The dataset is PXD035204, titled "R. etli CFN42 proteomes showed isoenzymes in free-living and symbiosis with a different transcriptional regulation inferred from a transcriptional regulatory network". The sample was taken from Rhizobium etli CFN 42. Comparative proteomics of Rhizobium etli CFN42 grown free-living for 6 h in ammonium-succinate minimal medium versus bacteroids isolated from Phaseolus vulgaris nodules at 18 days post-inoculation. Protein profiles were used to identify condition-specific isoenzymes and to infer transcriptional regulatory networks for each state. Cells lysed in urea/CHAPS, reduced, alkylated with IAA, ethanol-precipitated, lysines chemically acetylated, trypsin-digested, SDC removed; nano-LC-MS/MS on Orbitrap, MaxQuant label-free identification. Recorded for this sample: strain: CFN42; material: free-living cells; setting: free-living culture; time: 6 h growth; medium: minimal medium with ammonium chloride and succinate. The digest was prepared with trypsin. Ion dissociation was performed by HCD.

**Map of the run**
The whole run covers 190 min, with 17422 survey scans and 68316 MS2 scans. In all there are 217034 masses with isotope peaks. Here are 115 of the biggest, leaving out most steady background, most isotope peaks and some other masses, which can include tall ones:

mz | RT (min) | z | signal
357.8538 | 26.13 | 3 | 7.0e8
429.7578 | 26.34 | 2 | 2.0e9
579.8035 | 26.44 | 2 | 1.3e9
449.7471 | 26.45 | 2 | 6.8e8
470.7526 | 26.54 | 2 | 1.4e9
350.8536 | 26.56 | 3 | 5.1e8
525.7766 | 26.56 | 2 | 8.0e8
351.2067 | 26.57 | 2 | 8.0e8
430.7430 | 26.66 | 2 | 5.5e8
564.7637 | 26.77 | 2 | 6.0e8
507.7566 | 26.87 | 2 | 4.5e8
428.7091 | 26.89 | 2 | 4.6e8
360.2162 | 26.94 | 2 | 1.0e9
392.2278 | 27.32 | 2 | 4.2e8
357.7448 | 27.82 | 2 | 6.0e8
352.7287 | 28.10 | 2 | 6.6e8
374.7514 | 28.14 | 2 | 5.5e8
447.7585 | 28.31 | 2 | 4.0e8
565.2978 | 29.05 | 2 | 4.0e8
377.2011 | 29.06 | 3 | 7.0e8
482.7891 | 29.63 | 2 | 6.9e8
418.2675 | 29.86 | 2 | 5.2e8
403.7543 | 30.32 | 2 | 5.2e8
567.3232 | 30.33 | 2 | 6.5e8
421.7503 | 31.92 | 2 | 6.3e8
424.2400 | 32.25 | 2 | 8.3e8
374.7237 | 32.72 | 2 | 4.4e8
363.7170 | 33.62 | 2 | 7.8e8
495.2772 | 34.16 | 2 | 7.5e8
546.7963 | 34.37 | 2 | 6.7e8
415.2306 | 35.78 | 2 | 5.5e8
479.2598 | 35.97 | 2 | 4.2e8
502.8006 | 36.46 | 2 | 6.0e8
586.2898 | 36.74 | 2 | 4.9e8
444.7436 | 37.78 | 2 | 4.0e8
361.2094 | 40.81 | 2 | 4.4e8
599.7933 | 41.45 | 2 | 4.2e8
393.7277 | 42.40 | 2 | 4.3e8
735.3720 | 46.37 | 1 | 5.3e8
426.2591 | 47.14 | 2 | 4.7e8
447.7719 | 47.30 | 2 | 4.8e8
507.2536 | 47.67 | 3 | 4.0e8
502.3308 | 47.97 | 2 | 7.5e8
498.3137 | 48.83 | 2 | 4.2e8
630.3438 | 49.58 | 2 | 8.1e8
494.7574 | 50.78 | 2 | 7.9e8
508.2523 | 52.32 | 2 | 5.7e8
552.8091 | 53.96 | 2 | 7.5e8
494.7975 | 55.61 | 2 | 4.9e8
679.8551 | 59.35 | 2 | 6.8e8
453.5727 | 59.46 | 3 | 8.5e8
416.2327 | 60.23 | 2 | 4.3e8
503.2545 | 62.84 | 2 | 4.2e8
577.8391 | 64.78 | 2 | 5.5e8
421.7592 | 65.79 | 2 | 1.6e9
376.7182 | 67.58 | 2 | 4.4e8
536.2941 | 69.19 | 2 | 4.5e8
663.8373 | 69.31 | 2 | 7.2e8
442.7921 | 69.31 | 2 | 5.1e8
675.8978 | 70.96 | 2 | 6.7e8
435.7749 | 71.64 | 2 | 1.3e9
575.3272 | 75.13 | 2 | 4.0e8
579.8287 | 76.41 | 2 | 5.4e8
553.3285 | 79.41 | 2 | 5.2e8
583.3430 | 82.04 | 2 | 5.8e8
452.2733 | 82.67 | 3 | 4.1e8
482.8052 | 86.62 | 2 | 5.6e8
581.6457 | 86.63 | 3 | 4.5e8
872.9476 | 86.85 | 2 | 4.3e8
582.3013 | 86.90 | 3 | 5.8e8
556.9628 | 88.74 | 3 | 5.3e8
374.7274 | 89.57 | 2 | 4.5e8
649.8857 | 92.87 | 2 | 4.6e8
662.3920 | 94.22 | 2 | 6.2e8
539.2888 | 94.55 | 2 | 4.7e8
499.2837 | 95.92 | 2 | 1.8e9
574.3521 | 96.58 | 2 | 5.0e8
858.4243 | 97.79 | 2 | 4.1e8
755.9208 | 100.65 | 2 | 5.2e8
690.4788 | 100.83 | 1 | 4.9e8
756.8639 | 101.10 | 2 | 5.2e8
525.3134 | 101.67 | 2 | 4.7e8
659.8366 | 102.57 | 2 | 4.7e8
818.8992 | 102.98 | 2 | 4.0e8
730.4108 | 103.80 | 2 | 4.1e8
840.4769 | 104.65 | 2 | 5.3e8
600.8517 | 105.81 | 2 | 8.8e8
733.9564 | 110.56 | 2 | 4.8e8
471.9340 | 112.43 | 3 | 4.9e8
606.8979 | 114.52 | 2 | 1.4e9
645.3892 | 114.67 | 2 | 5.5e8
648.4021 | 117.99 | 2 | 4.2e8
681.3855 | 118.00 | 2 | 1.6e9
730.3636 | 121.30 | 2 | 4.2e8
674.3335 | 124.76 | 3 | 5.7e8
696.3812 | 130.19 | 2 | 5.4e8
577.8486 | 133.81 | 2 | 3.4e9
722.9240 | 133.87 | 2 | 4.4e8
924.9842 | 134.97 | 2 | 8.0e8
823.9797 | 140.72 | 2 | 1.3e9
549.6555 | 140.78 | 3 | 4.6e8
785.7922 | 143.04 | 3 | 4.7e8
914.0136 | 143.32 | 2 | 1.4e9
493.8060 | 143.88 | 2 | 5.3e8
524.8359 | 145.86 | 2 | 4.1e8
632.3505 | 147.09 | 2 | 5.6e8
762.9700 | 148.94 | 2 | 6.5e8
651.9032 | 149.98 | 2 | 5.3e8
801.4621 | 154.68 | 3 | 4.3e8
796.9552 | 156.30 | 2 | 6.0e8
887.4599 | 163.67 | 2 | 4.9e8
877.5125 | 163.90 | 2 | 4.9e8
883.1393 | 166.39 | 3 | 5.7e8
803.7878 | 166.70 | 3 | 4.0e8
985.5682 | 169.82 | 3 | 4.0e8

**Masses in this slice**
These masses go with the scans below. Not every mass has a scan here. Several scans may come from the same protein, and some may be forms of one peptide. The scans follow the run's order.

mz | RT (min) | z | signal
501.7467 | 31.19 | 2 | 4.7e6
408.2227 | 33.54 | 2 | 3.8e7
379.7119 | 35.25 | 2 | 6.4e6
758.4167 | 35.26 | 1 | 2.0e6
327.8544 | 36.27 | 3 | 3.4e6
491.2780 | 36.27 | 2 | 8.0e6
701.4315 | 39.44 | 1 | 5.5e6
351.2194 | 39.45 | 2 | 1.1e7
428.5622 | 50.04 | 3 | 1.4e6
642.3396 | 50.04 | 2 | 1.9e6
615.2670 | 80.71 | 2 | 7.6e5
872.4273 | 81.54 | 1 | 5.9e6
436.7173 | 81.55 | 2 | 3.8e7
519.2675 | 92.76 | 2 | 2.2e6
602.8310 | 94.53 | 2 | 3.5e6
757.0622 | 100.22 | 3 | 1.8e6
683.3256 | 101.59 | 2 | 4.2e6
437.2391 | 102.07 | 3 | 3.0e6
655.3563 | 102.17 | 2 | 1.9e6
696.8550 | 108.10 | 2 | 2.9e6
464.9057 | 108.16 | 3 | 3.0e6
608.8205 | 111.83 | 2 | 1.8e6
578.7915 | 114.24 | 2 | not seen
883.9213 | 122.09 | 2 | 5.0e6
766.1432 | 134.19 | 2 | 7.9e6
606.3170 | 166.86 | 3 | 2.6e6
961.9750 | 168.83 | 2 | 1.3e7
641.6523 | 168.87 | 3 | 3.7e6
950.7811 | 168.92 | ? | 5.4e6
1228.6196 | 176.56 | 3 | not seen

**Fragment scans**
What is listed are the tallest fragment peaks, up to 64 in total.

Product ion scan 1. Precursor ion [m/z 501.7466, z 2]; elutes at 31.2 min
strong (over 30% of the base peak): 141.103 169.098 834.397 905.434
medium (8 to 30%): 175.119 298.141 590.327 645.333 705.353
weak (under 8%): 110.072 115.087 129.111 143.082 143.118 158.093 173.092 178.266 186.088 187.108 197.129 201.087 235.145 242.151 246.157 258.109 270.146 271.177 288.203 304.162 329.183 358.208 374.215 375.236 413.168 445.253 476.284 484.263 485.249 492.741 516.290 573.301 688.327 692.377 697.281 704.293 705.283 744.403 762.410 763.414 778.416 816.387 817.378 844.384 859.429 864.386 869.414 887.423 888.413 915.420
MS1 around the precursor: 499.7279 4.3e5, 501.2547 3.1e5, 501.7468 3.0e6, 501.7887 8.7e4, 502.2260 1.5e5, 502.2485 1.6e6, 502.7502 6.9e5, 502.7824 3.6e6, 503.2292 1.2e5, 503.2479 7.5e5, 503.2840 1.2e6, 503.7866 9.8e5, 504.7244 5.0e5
Peptide call: PAEDNTSIR - very high, 99%
From: Transcriptional repressor NrdR (nrdR, Q2KA24)
Fragment matches: y1 +R 175.119, y2 +I 288.203, y3 +S 375.236, y4 +T 476.284, y5 +N 590.327, y6 +D 705.353, y7 +E 834.397, y8 +A 905.434, b2 +PA 169.098, b3 +E 298.141, b4 +D 413.168, y1-NH3 158.093, y2-NH3 271.177, y3-NH3 358.208, y5-NH3 573.301, y6-NH3 688.327, y7-H2O 816.387, y7-NH3 817.378, y8-H2O 887.423, y8-NH3 888.413, b7-H2O 697.281, a2 141.103, a3 270.146, prec-H2O^2+ 492.741, internal AE-CO 173.092, internal AE 201.087

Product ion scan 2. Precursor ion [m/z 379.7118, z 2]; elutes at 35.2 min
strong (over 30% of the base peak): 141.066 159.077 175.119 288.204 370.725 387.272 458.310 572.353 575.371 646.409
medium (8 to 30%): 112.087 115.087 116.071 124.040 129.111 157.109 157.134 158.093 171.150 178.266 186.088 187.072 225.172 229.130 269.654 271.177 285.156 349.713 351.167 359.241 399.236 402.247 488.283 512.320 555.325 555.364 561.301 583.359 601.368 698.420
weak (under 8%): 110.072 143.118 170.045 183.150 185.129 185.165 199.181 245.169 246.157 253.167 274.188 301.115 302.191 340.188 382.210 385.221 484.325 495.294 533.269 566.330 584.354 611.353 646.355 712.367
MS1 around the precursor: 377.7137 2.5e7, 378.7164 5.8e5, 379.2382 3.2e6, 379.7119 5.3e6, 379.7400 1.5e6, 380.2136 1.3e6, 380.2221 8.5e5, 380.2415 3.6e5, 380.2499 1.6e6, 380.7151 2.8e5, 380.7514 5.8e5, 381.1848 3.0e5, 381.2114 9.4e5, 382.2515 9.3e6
Peptide call: GENAVLR - very high, 98%
From: Permease protein (RHE_CH01453, Q2KA80)
Fragment matches: y1 +R 175.119, y2 +L 288.204, y3 +V 387.272, y4 +A 458.310, y5 +N 572.353, b2 +GE 187.072, b3 +N 301.115, y1-H2O 157.109, y1-NH3 158.093, y2-NH3 271.177, y5-NH3 555.325, a2 159.077, internal NA 186.088, internal NAV 285.156, imm(R-NH3) 112.087

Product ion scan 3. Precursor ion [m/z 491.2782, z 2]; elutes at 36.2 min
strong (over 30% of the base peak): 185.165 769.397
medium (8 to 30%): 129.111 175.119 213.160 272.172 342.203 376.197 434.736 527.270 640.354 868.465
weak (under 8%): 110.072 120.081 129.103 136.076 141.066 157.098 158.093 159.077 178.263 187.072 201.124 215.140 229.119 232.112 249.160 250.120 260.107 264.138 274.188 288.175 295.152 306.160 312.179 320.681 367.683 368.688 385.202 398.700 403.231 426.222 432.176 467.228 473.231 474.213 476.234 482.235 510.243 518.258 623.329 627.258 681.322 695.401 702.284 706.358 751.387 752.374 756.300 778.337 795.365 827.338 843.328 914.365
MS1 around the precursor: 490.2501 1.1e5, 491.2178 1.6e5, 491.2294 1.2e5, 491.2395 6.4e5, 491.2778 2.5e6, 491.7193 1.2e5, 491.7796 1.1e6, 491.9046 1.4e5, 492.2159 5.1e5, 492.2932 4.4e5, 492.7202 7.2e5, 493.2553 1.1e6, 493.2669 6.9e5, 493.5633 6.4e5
Peptide call: IVEITNHR - very high, 99%
From: Thioredoxin reductase (RHE_PC00052, Q2K199)
Fragment matches: y1 +R 175.119, y2 +H 312.179, y3 +N 426.222, y4 +T 527.270, y4^2+ 264.138, y5 +I 640.354, y5^2+ 320.681, y6 +E 769.397, y6^2+ 385.202, y7 +V 868.465, y7^2+ 434.736, b2 +IV 213.160, b3 +E 342.203, y1-NH3 158.093, y2-NH3 295.152, y4-NH3 510.243, y5-NH3 623.329, y6-H2O 751.387, y6-NH3 752.374, y6-H2O^2+ 376.197, a2 185.165, internal VE-CO 201.124, internal IT 215.140, internal VE 229.119, imm(H) 110.072

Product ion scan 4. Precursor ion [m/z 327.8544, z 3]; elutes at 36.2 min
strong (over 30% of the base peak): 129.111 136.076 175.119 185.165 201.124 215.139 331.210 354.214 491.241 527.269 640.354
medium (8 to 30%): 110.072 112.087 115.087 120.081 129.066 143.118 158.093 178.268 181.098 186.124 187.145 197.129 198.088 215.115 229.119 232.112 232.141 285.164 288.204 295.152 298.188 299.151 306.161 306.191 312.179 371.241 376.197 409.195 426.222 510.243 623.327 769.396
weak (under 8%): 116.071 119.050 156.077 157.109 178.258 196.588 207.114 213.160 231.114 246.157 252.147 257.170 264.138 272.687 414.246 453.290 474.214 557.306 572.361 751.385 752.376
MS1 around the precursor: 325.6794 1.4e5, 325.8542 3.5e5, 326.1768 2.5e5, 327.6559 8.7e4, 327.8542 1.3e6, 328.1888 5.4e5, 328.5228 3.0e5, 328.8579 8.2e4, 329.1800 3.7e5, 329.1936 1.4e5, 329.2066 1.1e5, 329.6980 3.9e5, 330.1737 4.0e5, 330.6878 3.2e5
The same neutral mass as scan 3, at another charge and at about the same time. Shared peaks include scan 3's b2, y1, y2, y3, y4, y4^2+, y5 and y6.
Peptide call: IVEITNHR - very high, 99%
From: Thioredoxin reductase (RHE_PC00052, Q2K199)
Fragment matches: y1 +R 175.119, y2 +H 312.179, y3 +N 426.222, y4 +T 527.269, y4^2+ 264.138, y5 +I 640.354, y6 +E 769.396, b2 +IV 213.160, y1-H2O 157.109, y1-NH3 158.093, y2-NH3 295.152, y3-NH3 409.195, y4-NH3 510.243, y5-NH3 623.327, y6-H2O 751.385, y6-NH3 752.376, y6-H2O^2+ 376.197, a2 185.165, imm(H) 110.072, imm(R-NH3) 112.087

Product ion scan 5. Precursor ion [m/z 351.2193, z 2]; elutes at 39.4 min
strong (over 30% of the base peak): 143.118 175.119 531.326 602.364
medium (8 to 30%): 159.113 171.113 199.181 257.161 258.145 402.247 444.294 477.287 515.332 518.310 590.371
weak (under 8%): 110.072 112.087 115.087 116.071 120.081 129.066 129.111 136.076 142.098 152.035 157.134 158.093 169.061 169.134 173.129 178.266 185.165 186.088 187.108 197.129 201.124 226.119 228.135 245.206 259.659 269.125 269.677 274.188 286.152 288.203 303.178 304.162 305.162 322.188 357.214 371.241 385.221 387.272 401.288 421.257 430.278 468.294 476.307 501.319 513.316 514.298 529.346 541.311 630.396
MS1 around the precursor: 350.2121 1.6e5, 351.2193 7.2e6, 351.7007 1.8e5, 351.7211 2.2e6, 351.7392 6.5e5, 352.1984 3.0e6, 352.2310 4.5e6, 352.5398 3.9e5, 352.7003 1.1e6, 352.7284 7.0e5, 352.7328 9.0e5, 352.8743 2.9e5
Peptide call: AVSGIVR - very high, 99%
From: Transcriptional repressor NrdR (nrdR, Q2KA24)
Fragment matches: y1 +R 175.119, y2 +V 274.188, y3 +I 387.272, y4 +G 444.294, y5 +S 531.326, y6 +V 630.396, b2 +AV 171.113, b3 +S 258.145, y1-NH3 158.093, y2-NH3 257.161, y5-H2O 513.316, y5-NH3 514.298, a2 143.118, internal VS-CO 159.113, internal VS 187.108, internal VSGI 357.214, imm(R-NH3) 112.087

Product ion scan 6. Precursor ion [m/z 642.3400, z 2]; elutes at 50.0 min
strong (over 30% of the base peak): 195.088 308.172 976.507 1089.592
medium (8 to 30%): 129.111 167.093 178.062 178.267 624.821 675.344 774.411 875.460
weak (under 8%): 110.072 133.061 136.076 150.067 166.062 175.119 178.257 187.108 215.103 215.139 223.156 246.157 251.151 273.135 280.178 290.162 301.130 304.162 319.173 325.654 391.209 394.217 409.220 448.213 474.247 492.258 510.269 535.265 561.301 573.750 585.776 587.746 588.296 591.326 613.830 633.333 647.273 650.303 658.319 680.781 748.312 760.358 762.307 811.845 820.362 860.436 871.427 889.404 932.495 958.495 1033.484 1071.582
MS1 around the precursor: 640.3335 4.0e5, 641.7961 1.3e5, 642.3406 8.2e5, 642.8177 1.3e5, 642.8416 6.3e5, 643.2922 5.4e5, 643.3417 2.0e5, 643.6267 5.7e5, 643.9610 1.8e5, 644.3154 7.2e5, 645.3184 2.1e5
Peptide call: GHITTVNLESGR - very high, 99%
From: Thioredoxin reductase (RHE_PC00052, Q2K199)
Fragment matches: y1 +R 175.119, y3 +SG 319.173, y4 +E 448.213, y5 +L 561.301, y6 +N 675.344, y7 +V 774.411, y8 +T 875.460, y9 +T 976.507, y10 +I 1089.592, y11^2+ +H 613.830, b2 +GH 195.088, b3 +I 308.172, b4 +T 409.220, b5 +T 510.269, y6-NH3 658.319, y9-H2O 958.495, y10-H2O 1071.582, b3-H2O 290.162, b4-H2O 391.209, b5-H2O 492.258, b6-H2O 591.326, b9-H2O^2+ 474.247, a2 167.093, a3 280.178, prec-H2O^2+ 633.333, internal IT 215.139, internal HI-CO 223.156, internal HI 251.151, imm(H) 110.072

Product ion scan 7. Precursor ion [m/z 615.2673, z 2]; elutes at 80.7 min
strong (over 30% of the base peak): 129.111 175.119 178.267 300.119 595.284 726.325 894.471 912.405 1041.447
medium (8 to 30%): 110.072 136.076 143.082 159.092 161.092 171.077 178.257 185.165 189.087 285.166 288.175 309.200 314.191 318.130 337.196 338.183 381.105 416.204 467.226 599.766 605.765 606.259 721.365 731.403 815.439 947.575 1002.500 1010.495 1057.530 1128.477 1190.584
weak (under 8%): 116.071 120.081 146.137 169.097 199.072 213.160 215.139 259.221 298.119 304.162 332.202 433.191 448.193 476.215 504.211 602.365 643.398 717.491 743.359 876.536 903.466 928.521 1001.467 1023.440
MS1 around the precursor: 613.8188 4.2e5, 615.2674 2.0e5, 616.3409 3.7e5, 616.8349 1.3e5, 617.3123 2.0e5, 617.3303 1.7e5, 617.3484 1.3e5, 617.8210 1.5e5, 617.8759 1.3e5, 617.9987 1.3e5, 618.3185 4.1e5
Peptide call: TSEWMQEYR - very high, 99%
From: Ketol-acid reductoisomerase (NADP(+)) (ilvC, Q2K6M2)
Fragment matches: y1 +R 175.119, y2 +Y 338.183, y3 +E 467.226, y4 +Q 595.284, y5 +M 726.325, y6 +W 912.405, y7 +E 1041.447, y8 +S 1128.477, b2 +TS 189.087, b3 +E 318.130, b4 +W 504.211, y6-NH3^2+ 448.193, y7-H2O 1023.440, b2-H2O 171.077, b3-H2O 300.119, a2 161.092, a4 476.215, prec-H2O^2+ 606.259, imm(Y) 136.076, imm(W) 159.092

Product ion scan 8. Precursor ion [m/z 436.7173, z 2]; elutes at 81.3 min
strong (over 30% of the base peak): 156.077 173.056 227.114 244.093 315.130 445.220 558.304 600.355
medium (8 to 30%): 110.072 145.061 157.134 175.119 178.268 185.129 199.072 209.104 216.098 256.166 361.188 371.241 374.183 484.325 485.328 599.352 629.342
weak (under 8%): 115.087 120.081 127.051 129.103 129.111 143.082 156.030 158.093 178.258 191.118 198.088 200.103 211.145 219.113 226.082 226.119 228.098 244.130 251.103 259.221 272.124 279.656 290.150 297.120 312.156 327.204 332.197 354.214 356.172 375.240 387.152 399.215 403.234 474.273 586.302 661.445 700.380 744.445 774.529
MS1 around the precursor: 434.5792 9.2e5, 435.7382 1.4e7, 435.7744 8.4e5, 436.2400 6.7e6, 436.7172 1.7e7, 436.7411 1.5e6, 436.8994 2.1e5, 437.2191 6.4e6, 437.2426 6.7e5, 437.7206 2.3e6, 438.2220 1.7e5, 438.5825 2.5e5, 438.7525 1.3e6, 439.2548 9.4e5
Peptide call: DGAAIAFAH - very high, 99%
From: Ketol-acid reductoisomerase (NADP(+)) (ilvC, Q2K6M2)
Fragment matches: y1 +H 156.077, y2 +A 227.114, y3 +F 374.183, y4 +A 445.220, y5 +I 558.304, y5^2+ 279.656, y6 +A 629.342, y7 +A 700.380, b2 +DG 173.056, b3 +A 244.093, b4 +A 315.130, y2-H2O 209.104, y3-H2O 356.172, b3-H2O 226.082, b4-H2O 297.120, a2 145.061, a3 216.098, internal AA-CO 115.087, internal AA 143.082, internal AI-CO 157.134, internal AI 185.129, internal AF-CO 191.118, internal GAA 200.103, internal AF 219.113, internal AAI 256.166, internal AFA 290.150, internal AAIA 327.204, internal IAF 332.197, internal AIAF 403.234, imm(H) 110.072, imm(F) 120.081

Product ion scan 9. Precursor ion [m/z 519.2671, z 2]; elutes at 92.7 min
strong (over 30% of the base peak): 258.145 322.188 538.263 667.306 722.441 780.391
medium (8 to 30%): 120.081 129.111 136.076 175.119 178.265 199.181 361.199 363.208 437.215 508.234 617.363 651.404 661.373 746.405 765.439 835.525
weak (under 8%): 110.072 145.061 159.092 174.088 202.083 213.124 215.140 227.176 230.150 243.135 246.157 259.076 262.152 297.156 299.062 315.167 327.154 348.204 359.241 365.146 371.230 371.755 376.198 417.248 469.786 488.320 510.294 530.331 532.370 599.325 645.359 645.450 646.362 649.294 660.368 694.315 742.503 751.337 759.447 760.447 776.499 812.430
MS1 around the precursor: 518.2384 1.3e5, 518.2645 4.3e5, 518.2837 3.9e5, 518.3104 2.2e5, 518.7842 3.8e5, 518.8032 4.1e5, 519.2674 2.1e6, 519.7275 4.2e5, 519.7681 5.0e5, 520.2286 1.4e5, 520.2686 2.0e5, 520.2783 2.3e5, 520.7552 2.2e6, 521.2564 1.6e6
Peptide call: SGIIETN(+0.98)FR - very high, 99%
From: Ketol-acid reductoisomerase (NADP(+)) (ilvC, Q2K6M2)
Fragment matches: y1 +R 175.119, y2 +F 322.188, y3 +N(+0.98) 437.215, y4 +T 538.263, y5 +E 667.306, y6 +I 780.391, b2 +SG 145.061, b3 +I 258.145, b4 +I 371.230, y5-H2O 649.294, a3 230.150, internal II-CO 199.181, internal IE-CO 215.140, internal II 227.176, internal IE 243.135, imm(F) 120.081

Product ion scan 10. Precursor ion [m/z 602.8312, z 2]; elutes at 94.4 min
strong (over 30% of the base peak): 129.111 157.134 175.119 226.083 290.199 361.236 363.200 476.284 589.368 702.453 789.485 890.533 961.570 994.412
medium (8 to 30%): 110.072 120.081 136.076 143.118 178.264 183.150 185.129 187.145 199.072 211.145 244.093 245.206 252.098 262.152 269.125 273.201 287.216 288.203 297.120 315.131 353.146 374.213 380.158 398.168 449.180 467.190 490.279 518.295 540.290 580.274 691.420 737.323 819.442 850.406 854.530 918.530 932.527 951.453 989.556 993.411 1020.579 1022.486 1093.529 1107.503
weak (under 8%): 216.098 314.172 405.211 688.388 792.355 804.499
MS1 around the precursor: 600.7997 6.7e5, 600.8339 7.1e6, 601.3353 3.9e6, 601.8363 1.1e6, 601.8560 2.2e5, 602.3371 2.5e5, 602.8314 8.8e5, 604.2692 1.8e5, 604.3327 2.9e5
Peptide call: ENATSLLITSR - very high, 99%
From: DNA replication initiation ATPase protein (RHE_CH01490, Q2KA43)
Fragment matches: y1 +R 175.119, y2 +S 262.152, y3 +T 363.200, y4 +I 476.284, y5 +L 589.368, y6 +L 702.453, y7 +S 789.485, y8 +T 890.533, y9 +A 961.570, b2 +EN 244.093, b3 +A 315.131, b2-H2O 226.083, b3-H2O 297.120, b4-H2O 398.168, a2 216.098
Probable co-eluting peptide: IAATLGFDENR, charge 2, m/z 603.81; its peaks: b2 185.129, y6 737.323, y7 850.406, y8 951.453, y9 1022.486, y10 1093.529

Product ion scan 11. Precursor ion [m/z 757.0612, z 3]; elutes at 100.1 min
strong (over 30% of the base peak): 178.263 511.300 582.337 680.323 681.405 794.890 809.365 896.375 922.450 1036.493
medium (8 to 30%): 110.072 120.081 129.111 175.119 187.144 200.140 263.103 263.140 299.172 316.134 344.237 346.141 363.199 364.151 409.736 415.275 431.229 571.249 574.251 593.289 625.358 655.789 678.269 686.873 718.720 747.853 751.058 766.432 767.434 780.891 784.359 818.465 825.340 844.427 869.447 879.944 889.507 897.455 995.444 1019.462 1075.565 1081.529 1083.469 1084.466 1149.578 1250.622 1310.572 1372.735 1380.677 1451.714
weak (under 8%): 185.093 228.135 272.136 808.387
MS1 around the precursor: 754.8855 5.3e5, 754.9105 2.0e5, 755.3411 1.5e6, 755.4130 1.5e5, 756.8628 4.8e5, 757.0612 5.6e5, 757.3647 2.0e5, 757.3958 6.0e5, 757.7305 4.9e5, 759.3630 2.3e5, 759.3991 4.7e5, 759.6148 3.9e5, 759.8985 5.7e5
Peptide call: DRPSDVNLPSLGEAHVAPAPAR - very high, 99%
From: Probable monocarboxylate transporter, permease protein (RHE_CH03776, Q2K3R1)
Fragment matches: y1 +R 175.119, y5 511.300, y6 +A 582.337, y7 +V 681.405, y8 +H 818.465, y8^2+ 409.736, y9 +A 889.507, y11 +GE 1075.565, y14 +PSL 1372.735, y14^2+ 686.873, y21^3+ 718.720, b2 +DR 272.136, b5 +PSD 571.249, b7 +VN 784.359, b10 +LPS 1081.529, b13 +LGE 1380.677, b14 +A 1451.714, b15^2+ +H 794.890, b16^2+ +V 844.427, b17^2+ +A 879.944, prec-H2O^3+ 751.058, imm(H) 110.072
Probable co-eluting peptide: FDTINLESTETSR, charge 2, m/z 756.86; its peaks: b2 263.103, y3 363.199, b3 364.151, y5 593.289, y6 680.323, y7 809.365, y8 922.450, y9 1036.493, y10 1149.578, y11 1250.622

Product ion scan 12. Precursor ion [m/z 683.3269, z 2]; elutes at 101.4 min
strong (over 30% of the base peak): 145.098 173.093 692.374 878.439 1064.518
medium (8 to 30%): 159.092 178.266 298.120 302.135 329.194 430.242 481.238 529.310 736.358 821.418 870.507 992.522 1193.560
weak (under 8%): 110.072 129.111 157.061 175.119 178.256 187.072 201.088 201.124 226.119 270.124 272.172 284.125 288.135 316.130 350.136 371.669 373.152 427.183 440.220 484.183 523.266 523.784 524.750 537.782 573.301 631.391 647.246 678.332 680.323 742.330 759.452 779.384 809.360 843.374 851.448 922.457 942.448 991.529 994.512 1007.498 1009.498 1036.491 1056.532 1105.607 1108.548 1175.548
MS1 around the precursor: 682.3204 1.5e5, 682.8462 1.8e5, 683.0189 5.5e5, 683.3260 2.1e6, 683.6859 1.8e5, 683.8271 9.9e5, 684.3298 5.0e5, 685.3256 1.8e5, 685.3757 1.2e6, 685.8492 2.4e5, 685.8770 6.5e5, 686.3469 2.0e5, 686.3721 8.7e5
Peptide call: TAEWGEYVTGPR - very high, 99%
From: Ketol-acid reductoisomerase (NADP(+)) (ilvC, Q2K6M2)
Fragment matches: y1 +R 175.119, y2 +P 272.172, y3 +G 329.194, y4 +T 430.242, y5 +V 529.310, y6 +Y 692.374, y7 +E 821.418, y8 +G 878.439, y9 +W 1064.518, y10 +E 1193.560, b2 +TA 173.093, b3 +E 302.135, y10-H2O 1175.548, b3-H2O 284.125, a2 145.098, internal GE 187.072, internal AE 201.088, internal VT 201.124, internal EW-CO 288.135, internal EW-H2O 298.120, internal EW 316.130, internal GEY 350.136, internal EWG 373.152, imm(W) 159.092

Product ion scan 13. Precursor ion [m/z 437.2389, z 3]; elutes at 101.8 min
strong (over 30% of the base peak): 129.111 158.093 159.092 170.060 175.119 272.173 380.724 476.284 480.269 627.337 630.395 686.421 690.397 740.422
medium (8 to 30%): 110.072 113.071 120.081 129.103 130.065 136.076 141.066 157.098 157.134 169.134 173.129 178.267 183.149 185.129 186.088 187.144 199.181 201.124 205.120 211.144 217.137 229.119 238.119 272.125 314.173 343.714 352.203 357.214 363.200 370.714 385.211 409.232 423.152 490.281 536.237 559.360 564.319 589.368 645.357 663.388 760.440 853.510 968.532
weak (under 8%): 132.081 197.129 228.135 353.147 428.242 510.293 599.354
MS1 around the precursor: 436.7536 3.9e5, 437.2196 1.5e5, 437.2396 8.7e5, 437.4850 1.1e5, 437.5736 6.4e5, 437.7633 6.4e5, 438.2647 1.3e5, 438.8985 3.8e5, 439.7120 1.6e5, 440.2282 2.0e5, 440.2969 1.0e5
Peptide call: NAGVDILFAHPR - very high, 99%
From: Thioredoxin reductase (RHE_PC00052, Q2K199)
Fragment matches: y1 +R 175.119, y2 +P 272.173, y3 +H 409.232, y3^2+ 205.120, y4 +A 480.269, y5 +F 627.337, y5^2+ 314.173, y6 +L 740.422, y6^2+ 370.714, y7 +I 853.510, y8 +D 968.532, b2 +NA 186.088, a2 158.093, internal AGV 228.135, internal GVD 272.125, internal GVDI 385.211, imm(H) 110.072, imm(F) 120.081

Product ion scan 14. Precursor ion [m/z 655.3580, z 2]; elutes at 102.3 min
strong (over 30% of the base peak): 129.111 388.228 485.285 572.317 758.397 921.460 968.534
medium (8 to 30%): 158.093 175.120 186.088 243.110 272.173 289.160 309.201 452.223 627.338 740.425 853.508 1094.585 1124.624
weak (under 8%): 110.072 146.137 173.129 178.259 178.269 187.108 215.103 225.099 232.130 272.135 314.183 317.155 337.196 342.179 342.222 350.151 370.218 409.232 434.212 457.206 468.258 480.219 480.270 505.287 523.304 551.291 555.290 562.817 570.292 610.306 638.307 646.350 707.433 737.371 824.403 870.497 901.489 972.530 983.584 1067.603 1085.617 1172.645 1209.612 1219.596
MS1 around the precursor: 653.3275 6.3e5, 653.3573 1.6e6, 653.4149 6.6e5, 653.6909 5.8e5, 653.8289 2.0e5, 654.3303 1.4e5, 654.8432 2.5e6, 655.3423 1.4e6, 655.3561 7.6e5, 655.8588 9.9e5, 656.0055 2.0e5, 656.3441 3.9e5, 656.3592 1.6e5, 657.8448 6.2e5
The same neutral mass as scan 13, in a different charge state and at about the same time. The peaks in common include that scan's y1, y2, y3, y4, y5, y6, y7 and y8.
Peptide call: NAGVDILFAHPR - very high, 99%
From: Thioredoxin reductase (RHE_PC00052, Q2K199)
Fragment matches: y1 +R 175.120, y2 +P 272.173, y3 +H 409.232, y4 +A 480.270, y5 +F 627.338, y6 +L 740.425, y7 +I 853.508, y8 +D 968.534, y9 +V 1067.603, y10 +G 1124.624, y10^2+ 562.817, b2 +NA 186.088, b3 +G 243.110, b4 +V 342.179, b5 +D 457.206, b6 +I 570.292, b9 +LFA 901.489, y5-NH3 610.306, b3-H2O 225.099, a2 158.093, a4 314.183, prec-H2O^2+ 646.350, imm(H) 110.072

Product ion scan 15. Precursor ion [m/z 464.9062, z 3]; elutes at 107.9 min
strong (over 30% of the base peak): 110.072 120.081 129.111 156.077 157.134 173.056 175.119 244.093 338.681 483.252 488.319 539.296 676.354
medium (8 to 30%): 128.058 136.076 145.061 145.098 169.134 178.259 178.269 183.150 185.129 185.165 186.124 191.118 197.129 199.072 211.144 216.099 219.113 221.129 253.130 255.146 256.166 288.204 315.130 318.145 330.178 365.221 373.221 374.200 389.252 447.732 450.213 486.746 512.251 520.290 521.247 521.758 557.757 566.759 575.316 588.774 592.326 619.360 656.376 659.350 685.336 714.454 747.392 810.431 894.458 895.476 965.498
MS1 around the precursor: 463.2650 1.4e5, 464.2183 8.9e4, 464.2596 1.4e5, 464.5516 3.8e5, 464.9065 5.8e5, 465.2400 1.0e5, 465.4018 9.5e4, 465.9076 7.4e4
Compared with scan 8, the neutral mass is about 520.28 Da heavier. Recurring here: scan 8's b2, b3, b4 and y1. Shifted by that mass: that scan's y2 to 747.392 (y7 here), y3 to 894.458 (y8 here), y4 to 965.498 (y9 here).
Peptide call: DGAAIAFAHGLNVH - very high, 99%
From: Ketol-acid reductoisomerase (NADP(+)) (ilvC, Q2K6M2)
Fragment matches: y1 +H 156.077, y2 +V 255.146, y5 +GLN 539.296, y6 +H 676.354, y6^2+ 338.681, y7 +A 747.392, y7^2+ 374.200, y8 +F 894.458, y8^2+ 447.732, y9 +A 965.498, y9^2+ 483.252, y11^2+ +AI 575.316, b2 +DG 173.056, b3 +A 244.093, b4 +A 315.130, a2 145.061, a3 216.099, internal AI-CO 157.134, internal AI 185.129, internal AF-CO 191.118, internal AF 219.113, internal AAI 256.166, imm(H) 110.072, imm(F) 120.081

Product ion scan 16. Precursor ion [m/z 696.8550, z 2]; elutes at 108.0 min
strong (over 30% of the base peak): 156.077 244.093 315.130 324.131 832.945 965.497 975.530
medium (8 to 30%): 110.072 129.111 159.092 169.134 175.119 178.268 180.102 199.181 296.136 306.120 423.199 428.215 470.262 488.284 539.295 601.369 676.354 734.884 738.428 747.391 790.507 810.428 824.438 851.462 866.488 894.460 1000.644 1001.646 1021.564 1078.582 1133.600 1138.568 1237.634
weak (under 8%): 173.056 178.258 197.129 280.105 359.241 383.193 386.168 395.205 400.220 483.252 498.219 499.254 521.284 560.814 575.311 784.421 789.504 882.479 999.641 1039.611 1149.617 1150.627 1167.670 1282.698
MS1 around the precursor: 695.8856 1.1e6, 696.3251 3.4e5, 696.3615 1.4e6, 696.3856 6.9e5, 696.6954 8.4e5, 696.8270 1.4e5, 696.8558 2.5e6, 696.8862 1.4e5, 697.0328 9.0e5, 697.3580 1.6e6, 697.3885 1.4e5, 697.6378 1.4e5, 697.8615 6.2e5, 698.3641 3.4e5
Same neutral mass as scan 15, at another charge and at about the same time. Shared peaks include that scan's y1, y5, y6, y7, y8, y9, y9^2+ and y11^2+.
Peptide call: DGAAIAFAHGLNVH - very high, 99%
From: Ketol-acid reductoisomerase (NADP(+)) (ilvC, Q2K6M2)
Fragment matches: y1 +H 156.077, y5 539.295, y6 +H 676.354, y7 +A 747.391, y8 +F 894.460, y9 +A 965.497, y9^2+ 483.252, y10 +I 1078.582, y11 +A 1149.617, y11^2+ 575.311, b2 +DG 173.056, b3 +A 244.093, b4 +A 315.130, b5 +I 428.215, b6 +A 499.254, b12 1138.568, b13 +V 1237.634, a5 400.220, imm(H) 110.072, y11 13C 1150.627

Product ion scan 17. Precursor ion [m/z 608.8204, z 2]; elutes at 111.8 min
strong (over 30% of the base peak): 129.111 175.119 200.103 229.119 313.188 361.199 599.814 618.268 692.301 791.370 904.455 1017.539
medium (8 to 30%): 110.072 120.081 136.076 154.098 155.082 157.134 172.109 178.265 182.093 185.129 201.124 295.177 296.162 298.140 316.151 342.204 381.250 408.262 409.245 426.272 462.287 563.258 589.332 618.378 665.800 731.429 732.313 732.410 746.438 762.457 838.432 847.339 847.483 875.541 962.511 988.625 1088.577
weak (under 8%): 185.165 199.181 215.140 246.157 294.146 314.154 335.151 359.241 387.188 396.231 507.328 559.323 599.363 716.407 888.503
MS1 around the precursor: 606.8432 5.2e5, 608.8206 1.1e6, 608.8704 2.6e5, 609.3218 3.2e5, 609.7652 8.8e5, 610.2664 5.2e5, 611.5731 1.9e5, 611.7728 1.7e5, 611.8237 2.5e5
Peptide call: QALLVESDWR - very high, 99%
From: Permease protein (RHE_CH01453, Q2KA80)
Fragment matches: y1 +R 175.119, y2 +W 361.199, y4 +SD 563.258, y5 +E 692.301, y6 +V 791.370, y7 +L 904.455, y8 +L 1017.539, y9 +A 1088.577, b2 +QA 200.103, b3 +L 313.188, b4 +L 426.272, y6-H2O^2+ 387.188, b2-H2O 182.093, b3-H2O 295.177, b3-NH3 296.162, b4-H2O 408.262, b4-NH3 409.245, b5-H2O 507.328, b8-H2O 838.432, a2 172.109, prec-H2O^2+ 599.814, internal AL-CO 157.134, internal AL 185.129, internal VE-CO 201.124, internal VE 229.119, internal VES-H2O 298.140, internal VES 316.151, internal LVE 342.204

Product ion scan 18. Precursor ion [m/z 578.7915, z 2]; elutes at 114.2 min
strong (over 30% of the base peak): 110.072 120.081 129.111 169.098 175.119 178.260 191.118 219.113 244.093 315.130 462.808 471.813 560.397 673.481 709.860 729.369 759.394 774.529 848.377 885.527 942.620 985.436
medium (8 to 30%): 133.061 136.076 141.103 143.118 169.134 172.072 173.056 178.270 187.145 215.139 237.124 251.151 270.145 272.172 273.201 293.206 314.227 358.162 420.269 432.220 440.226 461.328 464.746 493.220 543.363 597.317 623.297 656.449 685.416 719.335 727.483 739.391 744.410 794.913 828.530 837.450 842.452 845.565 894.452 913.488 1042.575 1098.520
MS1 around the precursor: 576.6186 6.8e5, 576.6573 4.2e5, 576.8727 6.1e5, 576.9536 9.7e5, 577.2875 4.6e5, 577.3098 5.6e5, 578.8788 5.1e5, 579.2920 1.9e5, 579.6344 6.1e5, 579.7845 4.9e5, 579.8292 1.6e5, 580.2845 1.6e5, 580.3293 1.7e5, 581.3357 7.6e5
Compared with scan 16, the neutral mass is about 236.13 Da lighter. Recurring here: that scan's b2, b3 and b4. Shifted by that mass: that scan's y6 to 440.226 (y4 here), y9 to 729.369 (y7 here), y10 to 842.452 (y8 here), y11 to 913.488 (y9 here).
Peptide call: DGAAIAFAHGLN - very high, 99%
From: Ketol-acid reductoisomerase (NADP(+)) (ilvC, Q2K6M2)
Fragment matches: y1 +N 133.061, y4 +HGL 440.226, y7 +AFA 729.369, y8 +I 842.452, y9 +A 913.488, b2 +DG 173.056, b3 +A 244.093, b4 +A 315.130, imm(H) 110.072, imm(F) 120.081

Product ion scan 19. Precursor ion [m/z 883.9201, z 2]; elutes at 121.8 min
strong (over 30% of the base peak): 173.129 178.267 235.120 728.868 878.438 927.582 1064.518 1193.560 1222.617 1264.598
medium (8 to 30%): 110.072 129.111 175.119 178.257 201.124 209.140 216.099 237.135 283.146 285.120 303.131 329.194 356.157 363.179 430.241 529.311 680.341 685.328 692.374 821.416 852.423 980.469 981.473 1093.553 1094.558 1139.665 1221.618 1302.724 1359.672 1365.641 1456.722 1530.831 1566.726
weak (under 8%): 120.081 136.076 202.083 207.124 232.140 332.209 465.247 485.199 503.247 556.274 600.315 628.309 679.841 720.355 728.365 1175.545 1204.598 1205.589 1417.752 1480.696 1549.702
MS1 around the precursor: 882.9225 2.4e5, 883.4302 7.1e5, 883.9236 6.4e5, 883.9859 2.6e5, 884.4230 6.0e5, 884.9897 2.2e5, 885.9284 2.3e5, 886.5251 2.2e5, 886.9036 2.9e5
Against scan 12, the neutral mass is about 401.19 Da heavier. Recurring here: that scan's y3, y4, y5, y6, y7, y8, y9 and y10.
Peptide call: SISNTAEWGEYVTGPR - very high, 99%
From: Ketol-acid reductoisomerase (NADP(+)) (ilvC, Q2K6M2)
Fragment matches: y1 +R 175.119, y3 +GP 329.194, y4 +T 430.241, y5 +V 529.311, y6 +Y 692.374, y7 +E 821.416, y8 +G 878.438, y9 +W 1064.518, y10 +E 1193.560, y11 +A 1264.598, y12 +T 1365.641, y14 +SN 1566.726, b2 +SI 201.124, b5 +SNT 503.247, y10-H2O 1175.545, y14-NH3 1549.702, b6-H2O 556.274, a2 173.129, internal SN 202.083, internal NT 216.099, internal SNT-H2O 285.120, internal SNT 303.131, imm(Y) 136.076

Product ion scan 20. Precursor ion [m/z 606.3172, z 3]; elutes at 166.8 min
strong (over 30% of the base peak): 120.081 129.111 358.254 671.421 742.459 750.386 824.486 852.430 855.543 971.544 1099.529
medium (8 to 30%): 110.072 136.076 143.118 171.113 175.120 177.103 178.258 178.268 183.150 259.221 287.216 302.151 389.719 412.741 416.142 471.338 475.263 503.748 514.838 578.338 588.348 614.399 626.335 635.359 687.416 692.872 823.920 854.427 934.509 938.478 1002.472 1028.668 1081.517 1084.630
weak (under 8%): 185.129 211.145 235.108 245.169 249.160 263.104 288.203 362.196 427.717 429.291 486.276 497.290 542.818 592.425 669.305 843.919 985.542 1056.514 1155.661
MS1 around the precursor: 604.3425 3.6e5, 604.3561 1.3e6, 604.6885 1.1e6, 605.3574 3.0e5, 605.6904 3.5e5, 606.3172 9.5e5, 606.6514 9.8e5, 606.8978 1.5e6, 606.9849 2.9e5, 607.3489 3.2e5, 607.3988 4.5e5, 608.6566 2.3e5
Peptide call: LGFDDNALFHVINSVR - very high, 99%
From: DNA replication initiation ATPase protein (RHE_CH01490, Q2KA43)
Fragment matches: y1 +R 175.120, y4 +NSV 475.263, y5 +I 588.348, y6 +V 687.416, y7^2+ +H 412.741, y8 +F 971.544, y8^2+ 486.276, y9 +L 1084.630, y9^2+ 542.818, y10 +A 1155.661, y10^2+ 578.338, y11^2+ +N 635.359, y12^2+ +D 692.872, y13^2+ +D 750.386, y14^2+ +F 823.920, y15^2+ +G 852.430, b2 +LG 171.113, y15-NH3^2+ 843.919, a2 143.118, internal DDNA 416.142, internal LFHV 497.290, imm(H) 110.072, imm(F) 120.081

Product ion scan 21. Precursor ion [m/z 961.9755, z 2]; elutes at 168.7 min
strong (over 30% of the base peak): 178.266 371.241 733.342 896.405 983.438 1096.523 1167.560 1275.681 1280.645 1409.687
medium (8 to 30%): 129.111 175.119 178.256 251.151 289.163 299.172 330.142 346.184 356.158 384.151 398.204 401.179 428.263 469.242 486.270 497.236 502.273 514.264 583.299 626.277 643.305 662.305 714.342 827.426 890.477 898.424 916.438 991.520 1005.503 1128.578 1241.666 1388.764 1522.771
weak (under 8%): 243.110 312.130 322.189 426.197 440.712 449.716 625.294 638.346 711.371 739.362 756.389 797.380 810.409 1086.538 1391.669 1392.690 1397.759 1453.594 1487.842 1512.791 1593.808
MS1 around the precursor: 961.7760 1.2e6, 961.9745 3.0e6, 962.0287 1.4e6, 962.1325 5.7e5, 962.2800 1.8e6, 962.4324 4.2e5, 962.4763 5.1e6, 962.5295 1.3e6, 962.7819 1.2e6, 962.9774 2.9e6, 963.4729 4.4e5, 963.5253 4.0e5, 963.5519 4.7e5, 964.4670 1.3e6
Peptide call: ASGNALELALSYAC(+57.02)GVGGGR - very high, 99%
From: Ketol-acid reductoisomerase (NADP(+)) (ilvC, Q2K6M2)
Fragment matches: y1 +R 175.119, y3 +GG 289.163, y4 +G 346.184, y6 +GV 502.273, y7 +C(+57.02) 662.305, y8 +A 733.342, y9 +Y 896.405, y10 +S 983.438, y11 +L 1096.523, y12 +A 1167.560, y13 +L 1280.645, y14 +E 1409.687, y15 +L 1522.771, y16 +A 1593.808, b4 330.142, b5 +A 401.179, b6 +L 514.264, b7 +E 643.305, b8 +L 756.389, b9 +A 827.426, y14-H2O 1391.669, b4-H2O 312.130, b5-NH3 384.151, b6-NH3 497.236, b7-H2O 625.294, b7-NH3 626.277, b8-NH3 739.362, b9-NH3 810.409, a6 486.270, internal GNA 243.110, internal NAL 299.172

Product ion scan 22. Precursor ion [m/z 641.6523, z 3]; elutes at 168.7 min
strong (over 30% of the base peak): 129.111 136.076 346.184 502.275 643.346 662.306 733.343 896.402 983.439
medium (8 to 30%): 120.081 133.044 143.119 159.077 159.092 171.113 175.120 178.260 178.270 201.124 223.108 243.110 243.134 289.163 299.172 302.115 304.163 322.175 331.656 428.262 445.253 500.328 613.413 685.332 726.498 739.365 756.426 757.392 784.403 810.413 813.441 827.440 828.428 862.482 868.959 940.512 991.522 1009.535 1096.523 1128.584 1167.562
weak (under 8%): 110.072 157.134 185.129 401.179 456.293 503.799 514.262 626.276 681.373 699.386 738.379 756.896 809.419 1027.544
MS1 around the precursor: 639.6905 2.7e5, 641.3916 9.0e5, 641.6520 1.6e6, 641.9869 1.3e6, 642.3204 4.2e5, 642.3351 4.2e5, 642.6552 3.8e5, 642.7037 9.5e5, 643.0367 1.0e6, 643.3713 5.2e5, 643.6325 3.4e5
The same neutral mass as scan 21, at another charge and at about the same time. Shared peaks include scan 21's y4, y6, y7, y8, y9, y10, y11 and y12.
Peptide call: ASGNALELALSYAC(+57.02)GVGGGR - very high, 99%
From: Ketol-acid reductoisomerase (NADP(+)) (ilvC, Q2K6M2)
Fragment matches: y1 +R 175.120, y3 +GG 289.163, y4 +G 346.184, y5 +V 445.253, y6 +G 502.275, y7 +C(+57.02) 662.306, y7^2+ 331.656, y8 +A 733.343, y9 +Y 896.402, y10 +S 983.439, y11 +L 1096.523, y12 +A 1167.562, b2 +AS 159.077, b5 +GNA 401.179, b6 +L 514.262, b10 940.512, b11 +S 1027.544, b7-NH3 626.276, b8-H2O 738.379, b8-NH3 739.365, b9-H2O 809.419, b11-H2O 1009.535, internal AL-CO 157.134, internal AL 185.129, internal LS 201.124, internal GNA 243.110, internal LE 243.134, internal NAL 299.172, imm(C(cam)) 133.044, imm(Y) 136.076

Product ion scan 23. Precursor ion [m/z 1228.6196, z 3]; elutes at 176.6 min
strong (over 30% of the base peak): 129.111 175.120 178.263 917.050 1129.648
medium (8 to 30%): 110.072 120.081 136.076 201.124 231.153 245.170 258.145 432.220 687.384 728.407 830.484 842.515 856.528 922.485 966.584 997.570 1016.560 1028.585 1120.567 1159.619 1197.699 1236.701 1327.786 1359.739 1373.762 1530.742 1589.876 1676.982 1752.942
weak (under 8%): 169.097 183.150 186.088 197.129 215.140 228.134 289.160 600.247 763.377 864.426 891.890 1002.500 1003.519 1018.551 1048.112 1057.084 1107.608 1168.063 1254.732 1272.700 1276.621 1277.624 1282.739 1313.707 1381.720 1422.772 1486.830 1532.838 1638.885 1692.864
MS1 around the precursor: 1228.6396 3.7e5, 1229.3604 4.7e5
Peptide call: SGIIETNFREEC(+57.02)ETDLFGEQVVLC(+57.02)GGLVELIR at M+1 - high, 85%
From: Ketol-acid reductoisomerase (NADP(+)) (ilvC, Q2K6M2)
Fragment matches: y1 +R 175.120, y8 856.528, y9 +C(+57.02) 1016.560, y10 +L 1129.648, y12 +VV 1327.786, b3 +SGI 258.145, b11 1276.621, imm(F) 120.081, b11 13C 1277.624

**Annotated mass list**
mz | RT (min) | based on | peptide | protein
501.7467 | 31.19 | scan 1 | PAEDNTSIR | nrdR
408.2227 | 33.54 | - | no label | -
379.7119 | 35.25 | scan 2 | GENAVLR | Permease protein (Q2KA80)
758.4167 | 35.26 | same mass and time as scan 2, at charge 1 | GENAVLR | Permease protein (Q2KA80)
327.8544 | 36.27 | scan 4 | IVEITNHR | Thioredoxin reductase (Q2K199)
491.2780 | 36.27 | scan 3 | IVEITNHR | Thioredoxin reductase (Q2K199)
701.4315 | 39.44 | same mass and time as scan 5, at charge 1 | AVSGIVR | nrdR
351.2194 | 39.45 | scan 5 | AVSGIVR | nrdR
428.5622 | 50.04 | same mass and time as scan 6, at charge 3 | GHITTVNLESGR | Thioredoxin reductase (Q2K199)
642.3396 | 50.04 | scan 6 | GHITTVNLESGR | Thioredoxin reductase (Q2K199)
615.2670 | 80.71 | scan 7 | TSEWMQEYR | ilvC
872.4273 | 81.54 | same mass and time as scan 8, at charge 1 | DGAAIAFAH | ilvC
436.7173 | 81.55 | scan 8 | DGAAIAFAH | ilvC
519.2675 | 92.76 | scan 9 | SGIIETN(+0.98)FR | ilvC
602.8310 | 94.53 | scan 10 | ENATSLLITSR | DNA replication initiation ATPase protein (Q2KA43)
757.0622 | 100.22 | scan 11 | DRPSDVNLPSLGEAHVAPAPAR | Probable monocarboxylate transporter, permease protein (Q2K3R1)
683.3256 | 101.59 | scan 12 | TAEWGEYVTGPR | ilvC
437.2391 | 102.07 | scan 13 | NAGVDILFAHPR | Thioredoxin reductase (Q2K199)
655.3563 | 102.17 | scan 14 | NAGVDILFAHPR | Thioredoxin reductase (Q2K199)
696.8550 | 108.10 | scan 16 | DGAAIAFAHGLNVH | ilvC
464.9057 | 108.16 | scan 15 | DGAAIAFAHGLNVH | ilvC
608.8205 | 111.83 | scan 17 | QALLVESDWR | Permease protein (Q2KA80)
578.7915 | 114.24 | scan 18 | DGAAIAFAHGLN | ilvC
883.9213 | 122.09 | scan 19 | SISNTAEWGEYVTGPR | ilvC
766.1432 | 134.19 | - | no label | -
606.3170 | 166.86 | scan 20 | LGFDDNALFHVINSVR | DNA replication initiation ATPase protein (Q2KA43)
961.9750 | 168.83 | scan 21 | ASGNALELALSYAC(+57.02)GVGGGR | ilvC
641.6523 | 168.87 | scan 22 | ASGNALELALSYAC(+57.02)GVGGGR | ilvC
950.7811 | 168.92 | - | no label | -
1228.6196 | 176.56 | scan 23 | SGIIETNFREEC(+57.02)ETDLFGEQVVLC(+57.02)GGLVELIR at M+1 | ilvC

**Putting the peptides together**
- Scans 1 and 5: 2 peptides of Transcriptional repressor NrdR (nrdR, Q2KA24). These scans cover residues 18-26 and 87-93 of its 158 residues.
- Scans 2 and 17: 2 peptides of Permease protein (RHE_CH01453, Q2KA80). These scans cover residues 131-147 of its 362 residues.
- Scans 3, 4, 6, 13 and 14: 3 peptides of Thioredoxin reductase (RHE_PC00052, Q2K199). These scans cover residues 195-226 of its 297 residues.
- Scans 7, 8, 9, 12, 15, 16, 18, 19, 21, 22 and 23: 9 peptides of Ketol-acid reductoisomerase (NADP(+)) (ilvC, Q2K6M2). These scans cover residues 100-113, 157-208, 250-265 and 288-296 of its 339 residues.
- Scans 10 and 20: 2 peptides of DNA replication initiation ATPase protein (RHE_CH01490, Q2KA43). These scans cover residues 107-133 of its 237 residues.